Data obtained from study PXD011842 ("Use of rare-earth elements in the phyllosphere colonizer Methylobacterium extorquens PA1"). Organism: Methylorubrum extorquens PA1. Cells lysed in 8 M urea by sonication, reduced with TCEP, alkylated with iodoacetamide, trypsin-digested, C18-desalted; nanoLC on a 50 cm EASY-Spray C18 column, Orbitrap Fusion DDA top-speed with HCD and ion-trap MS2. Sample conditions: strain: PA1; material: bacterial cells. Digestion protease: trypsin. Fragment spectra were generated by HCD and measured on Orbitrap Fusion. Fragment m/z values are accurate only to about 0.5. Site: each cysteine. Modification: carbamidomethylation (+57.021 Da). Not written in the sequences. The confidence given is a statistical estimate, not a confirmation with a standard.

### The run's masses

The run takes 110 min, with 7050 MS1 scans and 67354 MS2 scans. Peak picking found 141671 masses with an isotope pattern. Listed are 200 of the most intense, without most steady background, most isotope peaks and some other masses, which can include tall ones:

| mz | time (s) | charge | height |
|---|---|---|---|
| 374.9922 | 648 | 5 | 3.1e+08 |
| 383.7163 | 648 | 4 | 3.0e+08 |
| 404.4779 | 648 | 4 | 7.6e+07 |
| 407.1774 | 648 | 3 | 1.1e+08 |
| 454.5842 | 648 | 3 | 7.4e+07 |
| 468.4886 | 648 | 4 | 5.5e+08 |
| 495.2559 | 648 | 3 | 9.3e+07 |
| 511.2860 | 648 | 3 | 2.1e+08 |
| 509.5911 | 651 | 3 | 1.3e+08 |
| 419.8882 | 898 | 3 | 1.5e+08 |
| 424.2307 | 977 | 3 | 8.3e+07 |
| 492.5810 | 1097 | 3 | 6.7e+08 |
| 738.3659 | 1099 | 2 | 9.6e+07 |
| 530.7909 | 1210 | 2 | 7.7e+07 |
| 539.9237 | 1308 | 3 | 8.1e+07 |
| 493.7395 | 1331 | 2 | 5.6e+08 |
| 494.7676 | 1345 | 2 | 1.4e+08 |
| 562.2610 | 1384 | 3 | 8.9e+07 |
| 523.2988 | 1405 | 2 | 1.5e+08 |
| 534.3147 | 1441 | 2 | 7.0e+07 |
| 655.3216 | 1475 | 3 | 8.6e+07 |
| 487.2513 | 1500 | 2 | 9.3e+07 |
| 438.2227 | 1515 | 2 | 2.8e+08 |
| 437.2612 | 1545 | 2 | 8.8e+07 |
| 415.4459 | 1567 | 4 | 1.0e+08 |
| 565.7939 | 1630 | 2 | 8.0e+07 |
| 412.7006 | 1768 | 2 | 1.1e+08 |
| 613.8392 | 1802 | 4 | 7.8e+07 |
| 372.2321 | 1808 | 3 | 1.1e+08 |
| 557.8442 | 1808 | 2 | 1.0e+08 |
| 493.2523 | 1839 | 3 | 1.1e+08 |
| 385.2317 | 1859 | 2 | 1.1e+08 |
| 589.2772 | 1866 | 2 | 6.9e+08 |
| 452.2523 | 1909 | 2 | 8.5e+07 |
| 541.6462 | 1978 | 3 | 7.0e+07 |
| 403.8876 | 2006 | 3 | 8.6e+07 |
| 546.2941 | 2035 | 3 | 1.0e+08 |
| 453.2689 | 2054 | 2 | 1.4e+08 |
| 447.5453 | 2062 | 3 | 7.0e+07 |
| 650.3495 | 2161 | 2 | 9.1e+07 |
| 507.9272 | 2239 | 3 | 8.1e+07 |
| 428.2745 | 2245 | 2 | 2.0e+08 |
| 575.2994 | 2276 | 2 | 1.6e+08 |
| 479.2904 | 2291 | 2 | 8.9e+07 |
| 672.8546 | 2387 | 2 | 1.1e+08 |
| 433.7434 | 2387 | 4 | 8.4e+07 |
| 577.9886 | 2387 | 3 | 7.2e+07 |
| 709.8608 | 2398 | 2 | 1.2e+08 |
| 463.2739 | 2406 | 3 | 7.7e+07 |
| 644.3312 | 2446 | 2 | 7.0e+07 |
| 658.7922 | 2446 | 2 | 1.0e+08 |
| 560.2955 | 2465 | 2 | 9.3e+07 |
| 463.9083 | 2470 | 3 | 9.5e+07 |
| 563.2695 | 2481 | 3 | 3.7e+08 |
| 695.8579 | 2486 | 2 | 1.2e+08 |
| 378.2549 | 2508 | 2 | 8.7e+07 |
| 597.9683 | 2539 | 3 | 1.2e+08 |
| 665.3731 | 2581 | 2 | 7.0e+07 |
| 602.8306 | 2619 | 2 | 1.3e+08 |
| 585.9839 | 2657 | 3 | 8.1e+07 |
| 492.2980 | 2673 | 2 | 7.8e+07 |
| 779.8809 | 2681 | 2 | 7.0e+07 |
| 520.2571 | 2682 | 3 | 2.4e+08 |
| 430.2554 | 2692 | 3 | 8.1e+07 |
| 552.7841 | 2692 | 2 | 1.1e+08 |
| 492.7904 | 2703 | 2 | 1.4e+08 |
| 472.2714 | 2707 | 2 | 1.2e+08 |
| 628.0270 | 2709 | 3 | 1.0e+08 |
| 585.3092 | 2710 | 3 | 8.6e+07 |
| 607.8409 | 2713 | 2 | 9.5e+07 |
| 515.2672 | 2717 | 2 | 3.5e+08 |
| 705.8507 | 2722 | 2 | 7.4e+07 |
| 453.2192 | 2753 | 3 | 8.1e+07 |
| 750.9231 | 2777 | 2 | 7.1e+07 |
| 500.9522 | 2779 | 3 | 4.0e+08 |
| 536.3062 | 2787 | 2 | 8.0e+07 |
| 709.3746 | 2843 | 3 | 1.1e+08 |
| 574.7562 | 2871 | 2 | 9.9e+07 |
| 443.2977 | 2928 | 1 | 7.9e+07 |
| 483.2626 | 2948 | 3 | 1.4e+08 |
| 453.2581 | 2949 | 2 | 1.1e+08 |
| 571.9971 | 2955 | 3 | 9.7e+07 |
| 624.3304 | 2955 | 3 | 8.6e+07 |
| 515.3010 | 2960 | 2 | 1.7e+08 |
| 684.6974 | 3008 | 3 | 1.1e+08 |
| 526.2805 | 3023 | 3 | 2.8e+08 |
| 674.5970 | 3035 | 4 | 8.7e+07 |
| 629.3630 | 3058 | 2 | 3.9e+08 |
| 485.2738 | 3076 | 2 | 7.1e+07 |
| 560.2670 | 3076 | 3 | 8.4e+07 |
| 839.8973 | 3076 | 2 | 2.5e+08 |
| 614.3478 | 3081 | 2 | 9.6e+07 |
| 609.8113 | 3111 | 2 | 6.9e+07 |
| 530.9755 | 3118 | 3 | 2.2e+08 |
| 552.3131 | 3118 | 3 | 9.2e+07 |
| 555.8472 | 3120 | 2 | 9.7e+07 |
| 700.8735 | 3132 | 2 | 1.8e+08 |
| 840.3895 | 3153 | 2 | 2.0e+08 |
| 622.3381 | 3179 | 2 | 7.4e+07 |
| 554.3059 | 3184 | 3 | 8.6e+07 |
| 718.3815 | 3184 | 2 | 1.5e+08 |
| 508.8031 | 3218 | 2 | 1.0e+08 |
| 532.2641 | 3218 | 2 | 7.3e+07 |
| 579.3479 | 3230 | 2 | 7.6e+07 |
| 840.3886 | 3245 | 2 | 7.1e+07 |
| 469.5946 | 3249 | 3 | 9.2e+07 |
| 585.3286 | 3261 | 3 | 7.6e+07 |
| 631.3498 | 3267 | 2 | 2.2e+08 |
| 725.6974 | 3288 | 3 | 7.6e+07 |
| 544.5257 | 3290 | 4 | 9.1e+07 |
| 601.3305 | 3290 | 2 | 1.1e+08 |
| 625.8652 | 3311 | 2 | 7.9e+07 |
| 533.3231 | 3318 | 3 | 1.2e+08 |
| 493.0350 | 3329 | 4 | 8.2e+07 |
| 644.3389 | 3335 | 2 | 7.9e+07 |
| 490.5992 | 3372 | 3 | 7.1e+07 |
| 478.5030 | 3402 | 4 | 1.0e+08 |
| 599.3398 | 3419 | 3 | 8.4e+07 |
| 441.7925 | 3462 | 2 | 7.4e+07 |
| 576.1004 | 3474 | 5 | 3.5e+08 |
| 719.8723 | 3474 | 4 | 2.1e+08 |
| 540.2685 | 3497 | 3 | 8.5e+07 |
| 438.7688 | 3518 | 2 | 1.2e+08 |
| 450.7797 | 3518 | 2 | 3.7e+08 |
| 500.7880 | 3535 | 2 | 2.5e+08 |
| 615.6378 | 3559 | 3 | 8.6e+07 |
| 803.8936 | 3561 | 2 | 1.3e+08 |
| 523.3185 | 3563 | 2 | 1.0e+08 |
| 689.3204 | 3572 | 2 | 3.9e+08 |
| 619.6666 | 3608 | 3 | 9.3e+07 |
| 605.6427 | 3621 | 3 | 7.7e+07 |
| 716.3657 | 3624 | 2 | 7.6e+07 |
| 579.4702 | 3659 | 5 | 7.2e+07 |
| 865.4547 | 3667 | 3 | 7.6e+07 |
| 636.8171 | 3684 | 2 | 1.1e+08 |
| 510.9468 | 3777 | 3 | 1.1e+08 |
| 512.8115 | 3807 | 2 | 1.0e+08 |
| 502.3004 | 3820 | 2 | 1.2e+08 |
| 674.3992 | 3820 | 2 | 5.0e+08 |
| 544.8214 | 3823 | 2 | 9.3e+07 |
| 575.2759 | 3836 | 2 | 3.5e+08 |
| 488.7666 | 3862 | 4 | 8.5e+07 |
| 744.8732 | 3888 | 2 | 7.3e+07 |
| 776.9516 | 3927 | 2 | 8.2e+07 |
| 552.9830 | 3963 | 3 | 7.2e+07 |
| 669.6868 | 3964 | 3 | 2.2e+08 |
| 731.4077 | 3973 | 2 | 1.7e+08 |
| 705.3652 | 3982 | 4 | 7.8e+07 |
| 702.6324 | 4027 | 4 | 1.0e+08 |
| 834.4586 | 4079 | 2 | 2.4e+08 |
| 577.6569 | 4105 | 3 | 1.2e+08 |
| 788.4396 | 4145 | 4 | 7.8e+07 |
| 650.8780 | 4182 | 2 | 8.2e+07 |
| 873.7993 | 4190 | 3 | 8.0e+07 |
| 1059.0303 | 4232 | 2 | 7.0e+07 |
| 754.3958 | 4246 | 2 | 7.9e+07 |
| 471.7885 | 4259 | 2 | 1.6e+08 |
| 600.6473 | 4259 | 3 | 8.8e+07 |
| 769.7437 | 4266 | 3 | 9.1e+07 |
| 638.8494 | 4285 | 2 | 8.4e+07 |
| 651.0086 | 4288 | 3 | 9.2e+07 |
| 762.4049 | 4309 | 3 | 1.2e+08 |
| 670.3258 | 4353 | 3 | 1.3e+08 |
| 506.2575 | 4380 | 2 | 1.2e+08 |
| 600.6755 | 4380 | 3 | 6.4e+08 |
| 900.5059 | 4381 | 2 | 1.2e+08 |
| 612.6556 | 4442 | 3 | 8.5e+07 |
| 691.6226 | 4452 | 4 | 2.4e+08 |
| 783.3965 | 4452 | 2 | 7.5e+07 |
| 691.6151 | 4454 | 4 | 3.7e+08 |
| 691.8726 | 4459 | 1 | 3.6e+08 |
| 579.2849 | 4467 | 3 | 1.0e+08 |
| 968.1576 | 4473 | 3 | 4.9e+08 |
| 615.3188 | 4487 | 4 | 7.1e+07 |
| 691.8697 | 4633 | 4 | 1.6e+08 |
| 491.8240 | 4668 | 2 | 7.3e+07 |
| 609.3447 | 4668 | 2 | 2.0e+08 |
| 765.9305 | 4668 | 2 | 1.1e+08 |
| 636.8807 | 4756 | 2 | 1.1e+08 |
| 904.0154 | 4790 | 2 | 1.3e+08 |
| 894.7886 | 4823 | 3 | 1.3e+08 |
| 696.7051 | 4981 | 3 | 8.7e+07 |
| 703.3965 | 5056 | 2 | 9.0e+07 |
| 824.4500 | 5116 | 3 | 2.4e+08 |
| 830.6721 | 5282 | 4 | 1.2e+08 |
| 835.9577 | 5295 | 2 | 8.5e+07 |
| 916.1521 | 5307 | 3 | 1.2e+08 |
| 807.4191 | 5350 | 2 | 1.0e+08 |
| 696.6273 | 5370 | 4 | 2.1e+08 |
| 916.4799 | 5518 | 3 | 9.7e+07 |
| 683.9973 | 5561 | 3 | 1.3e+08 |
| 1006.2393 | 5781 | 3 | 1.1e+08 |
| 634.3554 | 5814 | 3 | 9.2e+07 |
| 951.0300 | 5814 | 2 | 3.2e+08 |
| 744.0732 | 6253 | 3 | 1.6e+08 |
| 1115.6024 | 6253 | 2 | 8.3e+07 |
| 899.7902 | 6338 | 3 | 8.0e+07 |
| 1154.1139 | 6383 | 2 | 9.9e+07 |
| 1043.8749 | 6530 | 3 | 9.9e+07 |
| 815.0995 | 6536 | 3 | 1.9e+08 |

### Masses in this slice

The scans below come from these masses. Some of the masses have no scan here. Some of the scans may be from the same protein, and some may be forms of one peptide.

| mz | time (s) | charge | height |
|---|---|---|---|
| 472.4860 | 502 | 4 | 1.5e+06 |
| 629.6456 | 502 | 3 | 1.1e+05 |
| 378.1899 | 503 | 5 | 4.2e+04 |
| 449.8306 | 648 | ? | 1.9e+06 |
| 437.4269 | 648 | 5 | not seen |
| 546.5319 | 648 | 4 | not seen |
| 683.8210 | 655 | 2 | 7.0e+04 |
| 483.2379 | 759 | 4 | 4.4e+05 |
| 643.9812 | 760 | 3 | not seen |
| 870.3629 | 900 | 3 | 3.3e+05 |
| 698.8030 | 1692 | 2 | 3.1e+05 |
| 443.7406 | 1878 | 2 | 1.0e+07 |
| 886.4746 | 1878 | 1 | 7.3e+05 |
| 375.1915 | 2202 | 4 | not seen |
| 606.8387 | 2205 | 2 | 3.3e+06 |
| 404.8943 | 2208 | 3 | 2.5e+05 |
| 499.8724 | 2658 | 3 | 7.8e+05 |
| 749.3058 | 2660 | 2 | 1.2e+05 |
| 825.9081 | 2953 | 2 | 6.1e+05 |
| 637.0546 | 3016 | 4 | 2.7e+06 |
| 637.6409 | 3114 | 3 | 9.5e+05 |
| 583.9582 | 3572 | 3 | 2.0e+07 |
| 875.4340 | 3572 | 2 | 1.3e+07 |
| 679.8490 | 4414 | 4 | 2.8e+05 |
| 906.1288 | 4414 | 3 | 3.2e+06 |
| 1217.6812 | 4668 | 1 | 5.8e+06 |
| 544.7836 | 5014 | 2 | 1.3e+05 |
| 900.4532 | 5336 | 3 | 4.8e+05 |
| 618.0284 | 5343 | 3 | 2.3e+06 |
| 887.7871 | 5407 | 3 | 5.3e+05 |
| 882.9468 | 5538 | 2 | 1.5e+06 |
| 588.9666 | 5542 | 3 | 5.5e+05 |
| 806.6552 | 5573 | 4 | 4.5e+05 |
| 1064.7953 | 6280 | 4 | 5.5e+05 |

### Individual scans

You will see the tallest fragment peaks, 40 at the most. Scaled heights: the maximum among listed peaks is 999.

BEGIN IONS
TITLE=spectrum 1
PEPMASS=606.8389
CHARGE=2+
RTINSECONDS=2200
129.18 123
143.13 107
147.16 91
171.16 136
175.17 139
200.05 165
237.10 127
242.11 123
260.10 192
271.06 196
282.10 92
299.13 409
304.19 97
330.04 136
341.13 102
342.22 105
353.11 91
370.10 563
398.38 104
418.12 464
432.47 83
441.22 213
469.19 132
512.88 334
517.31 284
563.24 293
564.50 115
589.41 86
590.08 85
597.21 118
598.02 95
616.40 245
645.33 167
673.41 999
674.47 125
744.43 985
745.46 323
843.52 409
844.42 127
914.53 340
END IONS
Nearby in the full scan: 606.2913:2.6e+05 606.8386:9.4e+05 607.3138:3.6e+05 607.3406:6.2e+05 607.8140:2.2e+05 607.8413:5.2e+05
Top candidate: VAQAVAGVVGADR
Probability: 0.99
Other possibilities: none found
Fragment assignments: {"a2": 143.13, "b2": 171.16, "y1": 175.17, "b3-17": 282.10, "b3": 299.13, "a4": 342.22, "b4-17": 353.11, "b4": 370.10, "y4": 418.12, "a5": 441.22, "b5": 469.19, "y5": 517.31, "y6": 616.40, "y7": 673.41, "y7 13C": 674.47, "y8": 744.43, "y8 13C": 745.46, "y9": 843.52, "y9 13C": 844.42, "y10": 914.53}

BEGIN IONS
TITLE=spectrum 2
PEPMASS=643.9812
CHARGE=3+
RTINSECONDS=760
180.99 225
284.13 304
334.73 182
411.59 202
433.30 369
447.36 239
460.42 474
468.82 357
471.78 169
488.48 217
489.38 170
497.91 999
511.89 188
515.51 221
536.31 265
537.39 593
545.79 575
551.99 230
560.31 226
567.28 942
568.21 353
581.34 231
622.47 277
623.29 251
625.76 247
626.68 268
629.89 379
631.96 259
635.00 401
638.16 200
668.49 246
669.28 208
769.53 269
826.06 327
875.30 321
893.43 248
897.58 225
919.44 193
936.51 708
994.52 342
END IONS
Top candidate: (carb)-HVQRGDEAPGATTPASHR
Probability: 0.90
Other possibilities: none found
Fragment assignments: {"b1": 180.99, "y5^2": 284.13, "y6^2": 334.73, "b7^2": 433.30, "b8^2": 468.82, "y10^2": 497.91, "b10^2": 545.79, "y5": 567.28, "y5 13C": 568.21, "b11^2": 581.34, "b12^2": 631.96, "parent-18^3": 638.16, "y6": 668.49, "y7": 769.53, "y16^2": 826.06, "y17^2": 875.30, "y9": 897.58, "b8-17": 919.44, "b8": 936.51, "y10": 994.52}

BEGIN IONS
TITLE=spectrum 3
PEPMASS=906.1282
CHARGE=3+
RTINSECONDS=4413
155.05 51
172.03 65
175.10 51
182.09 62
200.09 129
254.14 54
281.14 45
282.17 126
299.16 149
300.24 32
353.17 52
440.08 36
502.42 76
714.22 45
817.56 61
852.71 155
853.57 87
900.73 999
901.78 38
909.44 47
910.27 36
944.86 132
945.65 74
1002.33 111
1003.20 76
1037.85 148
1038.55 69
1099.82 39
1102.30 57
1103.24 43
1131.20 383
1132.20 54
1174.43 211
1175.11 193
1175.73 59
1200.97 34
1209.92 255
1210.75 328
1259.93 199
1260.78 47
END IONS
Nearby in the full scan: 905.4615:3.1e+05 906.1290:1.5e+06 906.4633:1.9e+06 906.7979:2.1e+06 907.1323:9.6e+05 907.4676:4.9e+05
Top candidate: QAVASGEADAIAFGRPYIANPDLVDR
Probability: 0.99
Other possibilities: none found
Fragment assignments: {"a2": 172.03, "y1": 175.10, "b2-18": 182.09, "b2": 200.09, "b3-18": 281.14, "b3-17": 282.17, "b3": 299.16, "b4-17": 353.17, "y4": 502.42, "y15^2": 852.71, "y17^2 or b19^2": 944.86, "y18^2 or b20^2": 1002.33, "y19^2": 1037.85, "y20^2": 1102.30, "y22^2": 1174.43, "y10": 1175.73, "y23^2": 1209.92}

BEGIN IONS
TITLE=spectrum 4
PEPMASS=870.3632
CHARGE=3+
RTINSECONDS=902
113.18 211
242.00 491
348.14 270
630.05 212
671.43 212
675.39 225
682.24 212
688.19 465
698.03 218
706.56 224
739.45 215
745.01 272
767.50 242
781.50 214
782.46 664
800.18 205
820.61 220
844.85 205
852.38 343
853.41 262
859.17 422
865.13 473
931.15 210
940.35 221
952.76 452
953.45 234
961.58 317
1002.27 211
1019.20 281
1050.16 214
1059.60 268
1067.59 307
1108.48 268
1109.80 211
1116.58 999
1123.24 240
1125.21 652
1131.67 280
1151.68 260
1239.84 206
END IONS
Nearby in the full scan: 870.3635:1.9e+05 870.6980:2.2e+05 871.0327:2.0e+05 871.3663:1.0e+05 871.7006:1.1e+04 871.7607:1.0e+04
Top candidate: (carb)-SETPDGDKTHEGSGQGHSAPDQTNN
Probability: 0.40
Other possibilities: another sequence or form (0.60)
Fragment assignments: {"b2-18": 242.00, "y3": 348.14, "b6": 630.05, "y6": 688.19, "b7": 745.01, "b19-18^2 or b19-17^2": 952.76, "b19^2": 961.58, "y20^2": 1019.20, "b21^2": 1067.59, "y22^2": 1125.21, "b22^2": 1131.67, "y24^2": 1239.84}

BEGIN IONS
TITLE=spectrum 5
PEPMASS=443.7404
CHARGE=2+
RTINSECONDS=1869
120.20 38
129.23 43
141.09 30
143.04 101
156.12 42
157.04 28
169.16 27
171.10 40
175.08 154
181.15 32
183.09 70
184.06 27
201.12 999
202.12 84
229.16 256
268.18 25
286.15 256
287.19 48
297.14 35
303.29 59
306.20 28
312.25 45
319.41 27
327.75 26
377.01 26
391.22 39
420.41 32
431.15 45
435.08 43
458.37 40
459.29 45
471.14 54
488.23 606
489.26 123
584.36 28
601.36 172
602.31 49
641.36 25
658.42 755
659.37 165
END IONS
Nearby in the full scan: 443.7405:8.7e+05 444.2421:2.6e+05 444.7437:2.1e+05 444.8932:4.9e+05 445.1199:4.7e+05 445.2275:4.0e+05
Top candidate: DLGLGQQR
Probability: 0.99
Other possibilities: none found
Fragment assignments: {"y1": 175.08, "a2": 201.12, "b2": 229.16, "b3-18": 268.18, "b3": 286.15, "y2": 303.29, "y3": 431.15, "y4": 488.23, "y4 13C": 489.26, "y5": 601.36, "y5 13C": 602.31, "y6-17": 641.36, "y6": 658.42, "y6 13C": 659.37}

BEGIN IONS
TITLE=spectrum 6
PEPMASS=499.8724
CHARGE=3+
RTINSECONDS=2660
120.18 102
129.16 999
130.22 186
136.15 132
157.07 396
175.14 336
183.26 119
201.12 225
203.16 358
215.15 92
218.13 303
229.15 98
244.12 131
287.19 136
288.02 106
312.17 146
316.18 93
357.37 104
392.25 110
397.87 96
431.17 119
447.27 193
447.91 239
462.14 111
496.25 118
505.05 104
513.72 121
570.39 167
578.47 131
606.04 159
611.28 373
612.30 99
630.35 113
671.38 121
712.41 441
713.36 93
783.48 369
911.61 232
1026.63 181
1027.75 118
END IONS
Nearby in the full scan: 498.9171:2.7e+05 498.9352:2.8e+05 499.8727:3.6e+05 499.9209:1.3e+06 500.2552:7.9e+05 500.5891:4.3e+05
Top candidate: MCMHEMMTIDAK
Probability: 0.60
Other possibilities: another sequence or form (0.40)
Fragment assignments: {"y1-18": 129.16, "y2-17": 201.12, "y2": 218.13, "y3-17": 316.18}

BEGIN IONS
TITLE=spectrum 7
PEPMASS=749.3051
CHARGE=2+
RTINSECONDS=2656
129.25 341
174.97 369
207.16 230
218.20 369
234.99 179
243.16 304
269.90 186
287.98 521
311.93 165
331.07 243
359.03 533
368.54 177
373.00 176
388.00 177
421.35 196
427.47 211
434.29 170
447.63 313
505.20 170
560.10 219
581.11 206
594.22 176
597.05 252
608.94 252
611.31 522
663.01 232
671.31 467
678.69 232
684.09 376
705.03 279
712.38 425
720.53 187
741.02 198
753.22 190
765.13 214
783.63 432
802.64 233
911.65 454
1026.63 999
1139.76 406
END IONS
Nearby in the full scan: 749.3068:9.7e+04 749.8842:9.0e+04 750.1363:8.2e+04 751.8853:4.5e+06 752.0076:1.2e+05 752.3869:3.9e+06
Top candidate: MCMHEMMTIDAK
Probability: 0.90
Other possibilities: none found
Fragment assignments: {"y1-18": 129.25, "y2": 218.20, "b4": 560.10, "b5-18": 671.31, "y11^2": 684.09}

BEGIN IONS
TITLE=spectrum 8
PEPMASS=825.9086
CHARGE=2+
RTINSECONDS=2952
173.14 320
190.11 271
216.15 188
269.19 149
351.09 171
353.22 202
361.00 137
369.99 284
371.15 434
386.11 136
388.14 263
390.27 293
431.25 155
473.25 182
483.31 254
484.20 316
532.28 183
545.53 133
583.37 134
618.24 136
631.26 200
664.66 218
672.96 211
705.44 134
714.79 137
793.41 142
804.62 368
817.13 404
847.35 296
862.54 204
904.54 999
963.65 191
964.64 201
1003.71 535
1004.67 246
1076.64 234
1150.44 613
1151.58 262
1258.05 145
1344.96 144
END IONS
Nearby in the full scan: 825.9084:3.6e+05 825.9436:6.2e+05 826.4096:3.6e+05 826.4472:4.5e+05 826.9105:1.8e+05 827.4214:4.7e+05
Top candidate: unassigned

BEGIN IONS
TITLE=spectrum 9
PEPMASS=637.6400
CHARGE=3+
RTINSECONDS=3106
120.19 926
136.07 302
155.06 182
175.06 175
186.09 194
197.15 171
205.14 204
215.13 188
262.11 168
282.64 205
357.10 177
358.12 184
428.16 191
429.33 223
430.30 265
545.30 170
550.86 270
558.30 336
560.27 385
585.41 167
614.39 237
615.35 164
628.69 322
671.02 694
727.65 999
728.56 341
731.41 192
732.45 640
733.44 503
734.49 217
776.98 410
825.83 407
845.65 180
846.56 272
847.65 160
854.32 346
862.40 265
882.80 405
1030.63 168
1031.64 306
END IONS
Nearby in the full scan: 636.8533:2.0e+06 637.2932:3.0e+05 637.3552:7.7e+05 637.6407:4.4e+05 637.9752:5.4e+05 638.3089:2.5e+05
Top candidate: FGGPVILNCDYDGERAK
Probability: 0.99
Other possibilities: none found
Fragment assignments: {"imm(F)": 120.19, "imm(Y)": 136.07, "b2": 205.14, "b3": 262.11, "a5": 430.30, "y14^3": 550.86, "y5": 560.27, "y10^2": 614.39, "y11^2": 671.02, "y12^2": 727.65, "y13^2": 776.98, "y14^2": 825.83, "y15^2": 854.32, "y16^2 or b16^2": 882.80}

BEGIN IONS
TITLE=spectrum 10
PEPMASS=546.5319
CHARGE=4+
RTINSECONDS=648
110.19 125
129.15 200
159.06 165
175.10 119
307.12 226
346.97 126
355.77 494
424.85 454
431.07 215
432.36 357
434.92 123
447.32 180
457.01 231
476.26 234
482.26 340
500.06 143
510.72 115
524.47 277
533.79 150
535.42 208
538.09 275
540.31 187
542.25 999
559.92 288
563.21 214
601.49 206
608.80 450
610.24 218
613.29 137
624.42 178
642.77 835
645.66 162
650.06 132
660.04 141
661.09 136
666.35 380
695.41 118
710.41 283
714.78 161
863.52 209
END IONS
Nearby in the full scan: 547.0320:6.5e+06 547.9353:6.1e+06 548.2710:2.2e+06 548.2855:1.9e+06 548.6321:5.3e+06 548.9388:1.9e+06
Top candidate: HVQRGDEAPGATTPASHRAPK
Probability: 0.90
Other possibilities: none found
Fragment assignments: {"y1-18": 129.15, "y10^3": 355.77, "y13^3": 431.07, "y8^2": 432.36, "b8^2": 447.32, "b10^2 or y10-18^2": 524.47, "y10^2": 533.79, "parent-18^4": 542.25, "b11^2 or y11-18^2": 559.92, "b12^2": 610.24, "y6": 695.41, "y8": 863.52}

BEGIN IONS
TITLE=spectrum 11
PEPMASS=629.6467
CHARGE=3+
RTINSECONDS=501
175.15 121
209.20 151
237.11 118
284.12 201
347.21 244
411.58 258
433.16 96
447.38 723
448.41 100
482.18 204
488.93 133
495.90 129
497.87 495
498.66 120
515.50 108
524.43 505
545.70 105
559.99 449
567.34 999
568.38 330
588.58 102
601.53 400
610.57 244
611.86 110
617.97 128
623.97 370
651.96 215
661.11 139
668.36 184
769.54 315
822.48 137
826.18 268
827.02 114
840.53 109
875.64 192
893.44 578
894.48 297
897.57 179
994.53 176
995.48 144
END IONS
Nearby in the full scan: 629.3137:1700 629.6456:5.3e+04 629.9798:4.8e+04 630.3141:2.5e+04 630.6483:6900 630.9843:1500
Relative to scan 2, this peptide measures about 43.00 Da lighter. The peaks in common include scan 2's y5, y6, y7, y9, y10, y10^2, y16^2 and y17^2. Moved by the same mass, divided by the ion's charge: that scan's b8 to 893.44, b8^2 to 447.38, b10^2 to 524.43, b11^2 to 559.99, b12^2 to 610.57.
Top candidate: HVQRGDEAPGATTPASHR
Probability: 0.99
Other possibilities: none found
Fragment assignments: {"y1": 175.15, "a2": 209.20, "b2": 237.11, "b3-18 or b6^2": 347.21, "b8^2": 447.38, "y10-18^2": 488.93, "b9^2": 495.90, "y10^2": 497.87, "b10-18^2": 515.50, "b10^2": 524.43, "b11^2": 559.99, "y5": 567.34, "y5 13C": 568.38, "b12-18^2": 601.53, "b12^2": 610.57, "parent-18^3": 623.97, "b13-18^2": 651.96, "b13^2": 661.11, "y6": 668.36, "y7": 769.54, "b7 or y8-18": 822.48, "y16^2": 826.18, "y8": 840.53, "y17^2": 875.64, "b8": 893.44, "b8 13C": 894.48, "y9": 897.57, "y10": 994.53}

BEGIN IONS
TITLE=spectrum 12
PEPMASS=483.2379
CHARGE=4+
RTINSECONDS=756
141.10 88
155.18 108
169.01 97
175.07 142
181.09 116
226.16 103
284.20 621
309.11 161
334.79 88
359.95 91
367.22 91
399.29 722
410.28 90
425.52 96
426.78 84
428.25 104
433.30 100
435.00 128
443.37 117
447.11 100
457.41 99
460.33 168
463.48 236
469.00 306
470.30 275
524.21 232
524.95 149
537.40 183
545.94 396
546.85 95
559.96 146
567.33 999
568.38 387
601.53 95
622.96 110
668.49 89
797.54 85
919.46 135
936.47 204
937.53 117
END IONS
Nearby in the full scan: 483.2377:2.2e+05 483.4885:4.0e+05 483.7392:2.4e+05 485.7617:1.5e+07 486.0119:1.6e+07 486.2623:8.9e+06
The same neutral mass as scan 2, in a different charge state and at about the same time. Shared peaks include scan 2's b7^2, b8, b8^2, b10^2, y5, y5^2, y6 and y6^2.
Top candidate: (carb)-HVQRGDEAPGATTPASHR
Probability: 0.85
Other possibilities: another sequence or form (0.15)
Fragment assignments: {"y1": 175.07, "b1": 181.09, "y5^2": 284.20, "y6^2": 334.79, "y3": 399.29, "b7^2": 433.30, "b8^2": 469.00, "y4": 470.30, "b10^2": 545.94, "y5": 567.33, "y5 13C": 568.38, "b12-18^2": 622.96, "y6": 668.49, "b8-17": 919.46, "b8": 936.47, "b8 13C": 937.53}

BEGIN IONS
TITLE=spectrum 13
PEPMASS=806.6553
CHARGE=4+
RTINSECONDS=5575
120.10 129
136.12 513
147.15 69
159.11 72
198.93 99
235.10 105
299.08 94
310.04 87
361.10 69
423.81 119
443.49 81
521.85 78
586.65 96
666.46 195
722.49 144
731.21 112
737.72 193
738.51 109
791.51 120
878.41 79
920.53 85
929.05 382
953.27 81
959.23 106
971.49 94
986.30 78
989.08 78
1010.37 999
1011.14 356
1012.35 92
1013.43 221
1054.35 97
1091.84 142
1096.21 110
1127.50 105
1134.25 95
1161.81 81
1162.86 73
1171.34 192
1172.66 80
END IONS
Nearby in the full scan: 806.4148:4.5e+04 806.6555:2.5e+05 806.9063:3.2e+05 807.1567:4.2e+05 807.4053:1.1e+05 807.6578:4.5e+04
Top candidate: DAYLELERPSERVPVTYYASFADGLFSK
Probability: 0.90
Other possibilities: none found
Fragment assignments: {"imm(F)": 120.10, "imm(Y)": 136.12, "y1": 147.15, "a2": 159.11, "y10^2": 521.85, "y6": 666.46, "y7": 737.72, "y25^3": 959.23, "y9": 971.49, "b17^2": 1010.37, "y26^3": 1013.43, "b18^2": 1091.84, "b19^2": 1127.50, "b20-18^2": 1161.81}

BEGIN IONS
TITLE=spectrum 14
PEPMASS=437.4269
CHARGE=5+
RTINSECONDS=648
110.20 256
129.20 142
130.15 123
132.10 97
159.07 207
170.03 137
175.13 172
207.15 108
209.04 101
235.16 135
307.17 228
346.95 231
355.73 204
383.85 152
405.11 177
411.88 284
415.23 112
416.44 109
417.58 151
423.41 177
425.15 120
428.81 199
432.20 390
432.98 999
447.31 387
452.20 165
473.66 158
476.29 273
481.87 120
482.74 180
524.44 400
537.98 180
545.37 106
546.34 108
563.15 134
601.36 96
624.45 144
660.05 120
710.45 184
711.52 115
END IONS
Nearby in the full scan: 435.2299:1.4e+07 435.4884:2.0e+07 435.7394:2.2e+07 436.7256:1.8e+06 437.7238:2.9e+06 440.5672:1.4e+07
Top candidate: HVQRGDEAPGATTPASHRAPK
Probability: 0.90
Other possibilities: none found
Fragment assignments: {"y1-18": 129.20, "a2": 209.04, "y7^2": 383.85, "b7^2": 411.88, "y8^2": 432.20, "b8^2": 447.31, "b10^2": 524.44}

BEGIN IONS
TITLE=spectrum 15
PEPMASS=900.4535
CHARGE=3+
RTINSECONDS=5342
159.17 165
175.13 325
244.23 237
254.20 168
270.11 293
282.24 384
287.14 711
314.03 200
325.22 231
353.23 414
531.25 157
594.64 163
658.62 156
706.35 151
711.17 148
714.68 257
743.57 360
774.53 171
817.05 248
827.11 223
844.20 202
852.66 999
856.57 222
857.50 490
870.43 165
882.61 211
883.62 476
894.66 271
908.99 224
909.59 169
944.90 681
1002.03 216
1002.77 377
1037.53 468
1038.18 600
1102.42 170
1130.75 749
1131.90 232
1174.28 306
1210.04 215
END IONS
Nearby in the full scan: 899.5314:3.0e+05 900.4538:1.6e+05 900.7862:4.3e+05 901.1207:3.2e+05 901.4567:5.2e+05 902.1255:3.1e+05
Compared with scan 3, this peptide measures about 17.02 Da lighter. Shared peaks include scan 3's y1, y15^2, y19^2, y20^2, y22^2 and y23^2. Moved by the same mass: scan 3's b3 to 282.24.
Top candidate: (pyro)-QAVASGEADAIAFGRPYIANPDLVDR
Probability: 0.99
Other possibilities: none found
Fragment assignments: {"y1": 175.13, "a3": 254.20, "b3": 282.24, "a4": 325.22, "b4": 353.23, "b15^2 or y6": 714.68, "y13^2": 743.57, "y14^2": 817.05, "y15^2": 852.66, "y8-17": 882.61, "b10": 883.62, "parent-18^3": 894.66, "y16^2": 908.99, "y17^2": 944.90, "y18^2": 1002.03, "y19^2": 1037.53, "y20^2": 1102.42, "y21^2": 1130.75, "y22^2": 1174.28, "y23^2": 1210.04}

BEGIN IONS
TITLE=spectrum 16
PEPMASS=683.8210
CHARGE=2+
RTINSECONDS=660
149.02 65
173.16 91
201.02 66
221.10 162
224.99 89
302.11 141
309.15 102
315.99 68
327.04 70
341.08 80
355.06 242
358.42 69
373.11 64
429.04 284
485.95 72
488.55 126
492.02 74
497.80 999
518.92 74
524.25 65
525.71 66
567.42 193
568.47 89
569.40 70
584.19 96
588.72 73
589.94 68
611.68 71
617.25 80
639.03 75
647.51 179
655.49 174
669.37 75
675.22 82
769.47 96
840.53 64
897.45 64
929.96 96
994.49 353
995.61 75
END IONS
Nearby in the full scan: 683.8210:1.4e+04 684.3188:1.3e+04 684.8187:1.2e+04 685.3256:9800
Against scan 11, the neutral mass is about 520.29 Da lighter. Recurring here: scan 11's y5, y7, y8, y10 and y10^2. Shifted by that mass: scan 11's b8 to 373.11 (b4 here).
Top candidate: GDEAPGATTPASHR
Probability: 0.99
Other possibilities: none found
Fragment assignments: {"b2": 173.16, "b3": 302.11, "b4-18": 355.06, "b4": 373.11, "y10^2": 497.80, "y5": 567.42, "y5 13C": 568.47, "y13^2": 655.49, "y7": 769.47, "y8": 840.53, "y10": 994.49, "y10 13C": 995.61}

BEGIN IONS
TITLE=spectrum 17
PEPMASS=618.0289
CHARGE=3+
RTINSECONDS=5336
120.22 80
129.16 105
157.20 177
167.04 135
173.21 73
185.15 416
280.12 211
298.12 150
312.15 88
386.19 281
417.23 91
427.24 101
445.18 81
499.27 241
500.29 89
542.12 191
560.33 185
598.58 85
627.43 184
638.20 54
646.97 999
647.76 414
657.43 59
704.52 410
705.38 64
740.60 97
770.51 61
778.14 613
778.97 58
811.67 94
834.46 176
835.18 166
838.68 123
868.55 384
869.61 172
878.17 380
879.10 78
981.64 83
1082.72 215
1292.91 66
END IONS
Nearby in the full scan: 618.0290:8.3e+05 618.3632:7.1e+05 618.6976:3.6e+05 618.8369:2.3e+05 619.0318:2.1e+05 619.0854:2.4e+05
Top candidate: PSIFDPITLGALKLPNR
Probability: 0.99
Other possibilities: none found
Fragment assignments: {"imm(F)": 120.22, "a2 or y1-18": 157.20, "b2-18": 167.04, "b2": 185.15, "b3-18": 280.12, "b3": 298.12, "y3": 386.19, "a4": 417.23, "b4-18 or b8-18^2": 427.24, "b4": 445.18, "y4": 499.27, "y4 13C": 500.29, "y10^2": 542.12, "b5": 560.33, "y11^2": 598.58, "y5": 627.43, "y12-18^2": 638.20, "y12^2": 646.97, "b6": 657.43, "y13^2": 704.52, "y6": 740.60, "b7": 770.51, "y14^2": 778.14, "y7": 811.67, "y15^2": 834.46, "y8": 868.55, "y8 13C": 869.61, "y16^2": 878.17, "y9": 981.64, "y10": 1082.72, "y12": 1292.91}

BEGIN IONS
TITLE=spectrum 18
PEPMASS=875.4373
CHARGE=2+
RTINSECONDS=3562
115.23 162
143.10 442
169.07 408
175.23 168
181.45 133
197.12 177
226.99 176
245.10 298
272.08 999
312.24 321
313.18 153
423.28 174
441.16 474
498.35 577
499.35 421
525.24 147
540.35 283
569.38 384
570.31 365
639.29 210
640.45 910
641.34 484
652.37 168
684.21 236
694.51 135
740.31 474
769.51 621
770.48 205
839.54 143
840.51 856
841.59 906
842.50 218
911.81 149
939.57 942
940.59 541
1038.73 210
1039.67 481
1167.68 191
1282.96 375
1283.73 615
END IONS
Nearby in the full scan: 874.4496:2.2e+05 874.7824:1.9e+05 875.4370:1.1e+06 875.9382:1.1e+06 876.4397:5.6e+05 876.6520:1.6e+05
Top candidate: AAEPVDEVVAEAAPEPR
Probability: 0.99
Other possibilities: none found
Fragment assignments: {"a2": 115.23, "b2": 143.10, "y1": 175.23, "b3 or y2": 272.08, "y4": 498.35, "y5": 569.38, "y6": 640.45, "y6 13C": 641.34, "b7-18": 694.51, "y14^2": 740.31, "y7": 769.51, "y7 13C": 770.48, "y8": 840.51, "y9": 939.57, "y9 13C": 940.59, "y10": 1038.73, "y11": 1167.68}

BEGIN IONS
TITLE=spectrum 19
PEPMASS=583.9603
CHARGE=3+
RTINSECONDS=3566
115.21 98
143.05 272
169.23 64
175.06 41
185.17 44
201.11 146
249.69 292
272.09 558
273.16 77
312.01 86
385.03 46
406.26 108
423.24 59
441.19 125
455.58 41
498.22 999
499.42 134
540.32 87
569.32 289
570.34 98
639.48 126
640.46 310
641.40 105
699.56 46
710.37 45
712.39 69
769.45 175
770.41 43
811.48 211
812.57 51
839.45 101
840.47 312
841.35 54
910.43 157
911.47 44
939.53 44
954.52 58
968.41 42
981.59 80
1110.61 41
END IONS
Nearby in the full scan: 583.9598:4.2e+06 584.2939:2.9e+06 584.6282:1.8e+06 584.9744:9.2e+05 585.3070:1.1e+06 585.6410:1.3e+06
The same neutral mass as scan 18, at another charge and at about the same time. Recurring here: scan 18's b2, y1, y4, y5, y6, y7, y8 and y9.
Top candidate: AAEPVDEVVAEAAPEPR
Probability: 0.99
Other possibilities: none found
Fragment assignments: {"a2": 115.21, "b2": 143.05, "y1": 175.06, "b4^2": 185.17, "y3^2": 201.11, "y4^2": 249.69, "y2 or b3": 272.09, "b8^2": 406.26, "y4": 498.22, "y4 13C": 499.42, "y5": 569.32, "y5 13C": 570.34, "y6": 640.46, "y6 13C": 641.40, "b7": 712.39, "y7": 769.45, "y7 13C": 770.41, "b8": 811.48, "b8 13C": 812.57, "y8": 840.47, "y8 13C": 841.35, "b9": 910.43, "b9 13C": 911.47, "y9": 939.53, "b10": 981.59, "b11": 1110.61}

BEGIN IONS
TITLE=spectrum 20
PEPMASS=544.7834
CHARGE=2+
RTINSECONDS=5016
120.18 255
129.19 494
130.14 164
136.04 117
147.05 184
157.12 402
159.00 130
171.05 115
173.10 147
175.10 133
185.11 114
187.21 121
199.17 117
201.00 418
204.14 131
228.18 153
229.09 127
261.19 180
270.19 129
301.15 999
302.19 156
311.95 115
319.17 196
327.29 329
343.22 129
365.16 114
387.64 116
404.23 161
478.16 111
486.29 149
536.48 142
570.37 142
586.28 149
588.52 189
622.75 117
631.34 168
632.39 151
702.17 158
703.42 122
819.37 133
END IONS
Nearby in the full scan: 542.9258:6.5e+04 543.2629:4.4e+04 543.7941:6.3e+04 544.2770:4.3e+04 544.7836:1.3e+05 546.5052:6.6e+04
Top candidate: (carb)-ILGMCAVPGK
Probability: 0.90
Other possibilities: none found
Fragment assignments: {"a1": 129.19, "y1": 147.05, "b1": 157.12, "y2": 204.14, "b2": 270.19, "y3": 301.15, "b3": 327.29, "y6": 631.34, "y8": 819.37}

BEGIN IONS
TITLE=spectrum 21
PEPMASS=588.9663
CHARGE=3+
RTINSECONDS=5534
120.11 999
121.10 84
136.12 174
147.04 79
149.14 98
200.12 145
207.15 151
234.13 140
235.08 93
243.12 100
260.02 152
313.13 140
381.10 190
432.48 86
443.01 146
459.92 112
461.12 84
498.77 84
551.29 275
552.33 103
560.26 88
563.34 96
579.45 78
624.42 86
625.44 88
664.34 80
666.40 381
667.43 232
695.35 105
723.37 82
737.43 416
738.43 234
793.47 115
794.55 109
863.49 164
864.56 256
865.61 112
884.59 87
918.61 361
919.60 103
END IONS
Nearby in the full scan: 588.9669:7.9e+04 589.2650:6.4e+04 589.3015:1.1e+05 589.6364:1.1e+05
Relative to scan 13, the neutral mass is about 1458.72 Da lighter. The peaks in common include scan 13's y1, y6 and y7.
Top candidate: VPVTYYASFADGLFSK
Probability: 0.99
Other possibilities: none found
Fragment assignments: {"imm(F)": 120.11, "imm(Y)": 136.12, "y1": 147.04, "y2": 234.13, "y3": 381.10, "y8^2": 443.01, "y5": 551.29, "y5 13C": 552.33, "b5": 560.26, "y6": 666.40, "a6": 695.35, "b6": 723.37, "y7": 737.43, "y7 13C": 738.43, "b8-18": 863.49, "y8": 884.59}

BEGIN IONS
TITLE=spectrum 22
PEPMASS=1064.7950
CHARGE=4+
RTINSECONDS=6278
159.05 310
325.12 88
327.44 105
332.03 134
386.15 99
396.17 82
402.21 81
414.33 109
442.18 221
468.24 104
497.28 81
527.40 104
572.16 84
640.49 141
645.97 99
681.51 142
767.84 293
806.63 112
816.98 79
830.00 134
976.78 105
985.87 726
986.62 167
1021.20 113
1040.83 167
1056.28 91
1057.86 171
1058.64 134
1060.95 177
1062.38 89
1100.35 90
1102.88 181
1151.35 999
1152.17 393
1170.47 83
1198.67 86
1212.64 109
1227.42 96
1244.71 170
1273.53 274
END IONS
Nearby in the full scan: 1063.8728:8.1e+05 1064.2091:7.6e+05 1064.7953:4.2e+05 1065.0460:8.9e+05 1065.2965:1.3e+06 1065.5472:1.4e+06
Top candidate: ATAGLIISEATGISQEGLGWPYAPGIWSDEQTEAWKPVVK
Probability: 0.90
Other possibilities: none found
Fragment assignments: {"imm(W)": 159.05, "y3-18": 327.44, "b5": 414.33, "y4": 442.18, "b6": 527.40, "b7": 640.49, "y20^3": 767.84, "y21^3": 830.00, "y17^2": 985.87, "y18^2": 1021.20, "y9": 1057.86, "y19^2": 1102.88, "y20^2": 1151.35, "b13": 1198.67}

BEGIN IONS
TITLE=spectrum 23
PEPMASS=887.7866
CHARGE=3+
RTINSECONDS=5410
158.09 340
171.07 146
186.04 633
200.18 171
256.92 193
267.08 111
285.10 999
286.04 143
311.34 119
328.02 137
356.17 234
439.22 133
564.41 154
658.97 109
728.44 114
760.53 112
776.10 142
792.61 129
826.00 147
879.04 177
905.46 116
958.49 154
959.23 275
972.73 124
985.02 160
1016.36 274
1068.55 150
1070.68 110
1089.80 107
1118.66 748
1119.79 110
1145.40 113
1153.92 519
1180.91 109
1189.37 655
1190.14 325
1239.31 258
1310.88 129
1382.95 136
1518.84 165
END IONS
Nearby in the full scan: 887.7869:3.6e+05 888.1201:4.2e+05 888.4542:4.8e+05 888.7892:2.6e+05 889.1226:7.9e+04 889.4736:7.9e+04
Top candidate: NAVAAGFDGVQIHAANGYLLDEFIR
Probability: 0.99
Other possibilities: none found
Fragment assignments: {"a2": 158.09, "b2": 186.04, "b3-18": 267.08, "b3": 285.10, "b4": 356.17, "y4": 564.41, "b18^2": 879.04, "y7": 905.46, "y17^2": 958.49, "y18^2": 1016.36, "y8": 1068.55, "y19^2": 1089.80, "y21^2": 1153.92, "y22^2": 1189.37, "y13": 1518.84}

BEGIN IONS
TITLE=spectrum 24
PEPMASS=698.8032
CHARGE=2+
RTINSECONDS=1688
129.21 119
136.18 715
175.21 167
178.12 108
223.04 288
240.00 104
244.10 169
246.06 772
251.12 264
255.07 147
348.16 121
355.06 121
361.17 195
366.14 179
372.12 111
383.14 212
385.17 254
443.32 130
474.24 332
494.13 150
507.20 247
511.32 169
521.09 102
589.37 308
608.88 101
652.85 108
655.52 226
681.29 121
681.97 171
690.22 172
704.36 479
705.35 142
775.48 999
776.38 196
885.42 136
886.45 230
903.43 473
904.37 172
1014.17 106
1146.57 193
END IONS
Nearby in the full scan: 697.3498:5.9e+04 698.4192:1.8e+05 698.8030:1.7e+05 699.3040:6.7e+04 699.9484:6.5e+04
Top candidate: YSDQQADDLDAR
Probability: 0.99
Other possibilities: none found
Fragment assignments: {"y1": 175.21, "a2": 223.04, "y2": 246.06, "b2": 251.12, "b3-18": 348.16, "y3": 361.17, "b3": 366.14, "y4": 474.24, "b4": 494.13, "y5": 589.37, "y6": 704.36, "y6 13C": 705.35, "y7": 775.48, "y7 13C": 776.38, "y8-18": 885.42, "y8-17": 886.45, "y8": 903.43, "y8 13C": 904.37, "y10": 1146.57}

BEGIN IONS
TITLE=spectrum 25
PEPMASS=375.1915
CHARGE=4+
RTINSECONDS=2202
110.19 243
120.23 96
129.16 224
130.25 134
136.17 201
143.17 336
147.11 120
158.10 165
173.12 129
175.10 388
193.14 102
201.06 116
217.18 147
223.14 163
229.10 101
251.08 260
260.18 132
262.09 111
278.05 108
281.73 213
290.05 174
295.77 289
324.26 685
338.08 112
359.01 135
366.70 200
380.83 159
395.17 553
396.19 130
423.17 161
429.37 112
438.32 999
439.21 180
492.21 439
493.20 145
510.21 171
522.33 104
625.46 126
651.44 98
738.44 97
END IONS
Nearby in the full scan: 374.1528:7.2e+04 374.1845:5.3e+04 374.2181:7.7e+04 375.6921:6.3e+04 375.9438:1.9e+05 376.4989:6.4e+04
Top candidate: HLTTHGLDIDGYR
Probability: 0.99
Other possibilities: none found
Fragment assignments: {"imm(Y)": 136.17, "y1-17": 158.10, "y1": 175.10, "a2": 223.14, "b2": 251.08, "b5^2": 295.77, "b6^2 or a3": 324.26, "y2": 338.08, "b7^2": 380.83, "y3": 395.17, "y3 13C": 396.19, "b8-18^2": 429.37, "b8^2": 438.32, "y4-18": 492.21, "y4-18 13C": 493.20, "y4": 510.21, "y6": 738.44}

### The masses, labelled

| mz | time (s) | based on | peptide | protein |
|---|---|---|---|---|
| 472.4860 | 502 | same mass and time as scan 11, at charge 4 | HVQRGDEAPGATTPASHR | cyoA |
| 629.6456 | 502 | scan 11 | HVQRGDEAPGATTPASHR | cyoA |
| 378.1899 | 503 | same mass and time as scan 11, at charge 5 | HVQRGDEAPGATTPASHR | cyoA |
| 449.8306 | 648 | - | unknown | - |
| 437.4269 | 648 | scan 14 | HVQRGDEAPGATTPASHRAPK | cyoA |
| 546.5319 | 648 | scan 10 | HVQRGDEAPGATTPASHRAPK | cyoA |
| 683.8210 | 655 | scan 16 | GDEAPGATTPASHR | cyoA |
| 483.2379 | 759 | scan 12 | (carb)-HVQRGDEAPGATTPASHR | cyoA |
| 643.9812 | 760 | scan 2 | (carb)-HVQRGDEAPGATTPASHR | cyoA |
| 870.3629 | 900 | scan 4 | (carb)-SETPDGDKTHEGSGQGHSAPDQTNN (only a guess) | cyoA, if the peptide is right |
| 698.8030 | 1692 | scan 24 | YSDQQADDLDAR | Glycosyltransferase family 2 protein (A0AAX3WIK0) |
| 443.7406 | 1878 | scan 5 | DLGLGQQR | Transcriptional regulator, Ros/MucR family (A0A1P8QNA9) |
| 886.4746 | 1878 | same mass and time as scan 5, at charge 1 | DLGLGQQR | Transcriptional regulator, Ros/MucR family (A0A1P8QNA9) |
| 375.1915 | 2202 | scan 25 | HLTTHGLDIDGYR | Transcriptional regulator, Ros/MucR family (A0A1P8QNA9) |
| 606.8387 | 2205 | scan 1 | VAQAVAGVVGADR | Alkene reductase (A0A2N9AT55) |
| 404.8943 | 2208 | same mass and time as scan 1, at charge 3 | VAQAVAGVVGADR | Alkene reductase (A0A2N9AT55) |
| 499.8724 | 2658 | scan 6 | MCMHEMMTIDAK (uncertain) | cyoA, if the peptide is right |
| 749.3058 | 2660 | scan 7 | MCMHEMMTIDAK | cyoA |
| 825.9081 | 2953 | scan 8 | unknown | - |
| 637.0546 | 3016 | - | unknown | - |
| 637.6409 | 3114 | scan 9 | FGGPVILNCDYDGERAK | Alkene reductase (A0A2N9AT55) |
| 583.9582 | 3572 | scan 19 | AAEPVDEVVAEAAPEPR | Transcriptional regulator, Ros/MucR family (A0A1P8QNA9) |
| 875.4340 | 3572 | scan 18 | AAEPVDEVVAEAAPEPR | Transcriptional regulator, Ros/MucR family (A0A1P8QNA9) |
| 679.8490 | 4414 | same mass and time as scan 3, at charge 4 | QAVASGEADAIAFGRPYIANPDLVDR | Alkene reductase (A0A2N9AT55) |
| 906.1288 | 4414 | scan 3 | QAVASGEADAIAFGRPYIANPDLVDR | Alkene reductase (A0A2N9AT55) |
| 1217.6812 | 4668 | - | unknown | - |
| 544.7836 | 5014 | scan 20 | (carb)-ILGMCAVPGK | cyoA |
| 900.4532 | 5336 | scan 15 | (pyro)-QAVASGEADAIAFGRPYIANPDLVDR | Alkene reductase (A0A2N9AT55) |
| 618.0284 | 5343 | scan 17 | PSIFDPITLGALKLPNR | Alkene reductase (A0A2N9AT55) |
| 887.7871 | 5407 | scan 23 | NAVAAGFDGVQIHAANGYLLDEFIR | Alkene reductase (A0A2N9AT55) |
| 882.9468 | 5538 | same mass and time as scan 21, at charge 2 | VPVTYYASFADGLFSK | cyoA |
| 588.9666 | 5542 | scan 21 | VPVTYYASFADGLFSK | cyoA |
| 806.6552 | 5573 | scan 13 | DAYLELERPSERVPVTYYASFADGLFSK | cyoA |
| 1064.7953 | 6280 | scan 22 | ATAGLIISEATGISQEGLGWPYAPGIWSDEQTEAWKPVVK | Alkene reductase (A0A2N9AT55) |

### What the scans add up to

- Scans 1, 3, 9, 15, 17, 22 and 23: 6 peptides of Alkene reductase (KEC54_11700, A0A2N9AT55, Methylorubrum extorquens). These scans cover residues 2-18, 47-86, 161-185, 209-221 and 286-328 of its 362 residues.
- Scans 2, 7, 10, 11, 12, 13, 14, 16, 20 and 21: 7 peptides of Ubiquinol oxidase polypeptide II (cyoA, A0A2N9AK02, Methylorubrum extorquens). These scans cover residues 273-322 and 342-362 of its 387 residues. Scans 4 and 6 may belong here too.
- Scans 5, 18, 19 and 25: 3 peptides of Transcriptional regulator, Ros/MucR family (TK0001_0853, A0A1P8QNA9, Methylorubrum extorquens). These scans cover residues 91-103, 129-136 and 143-159 of its 177 residues.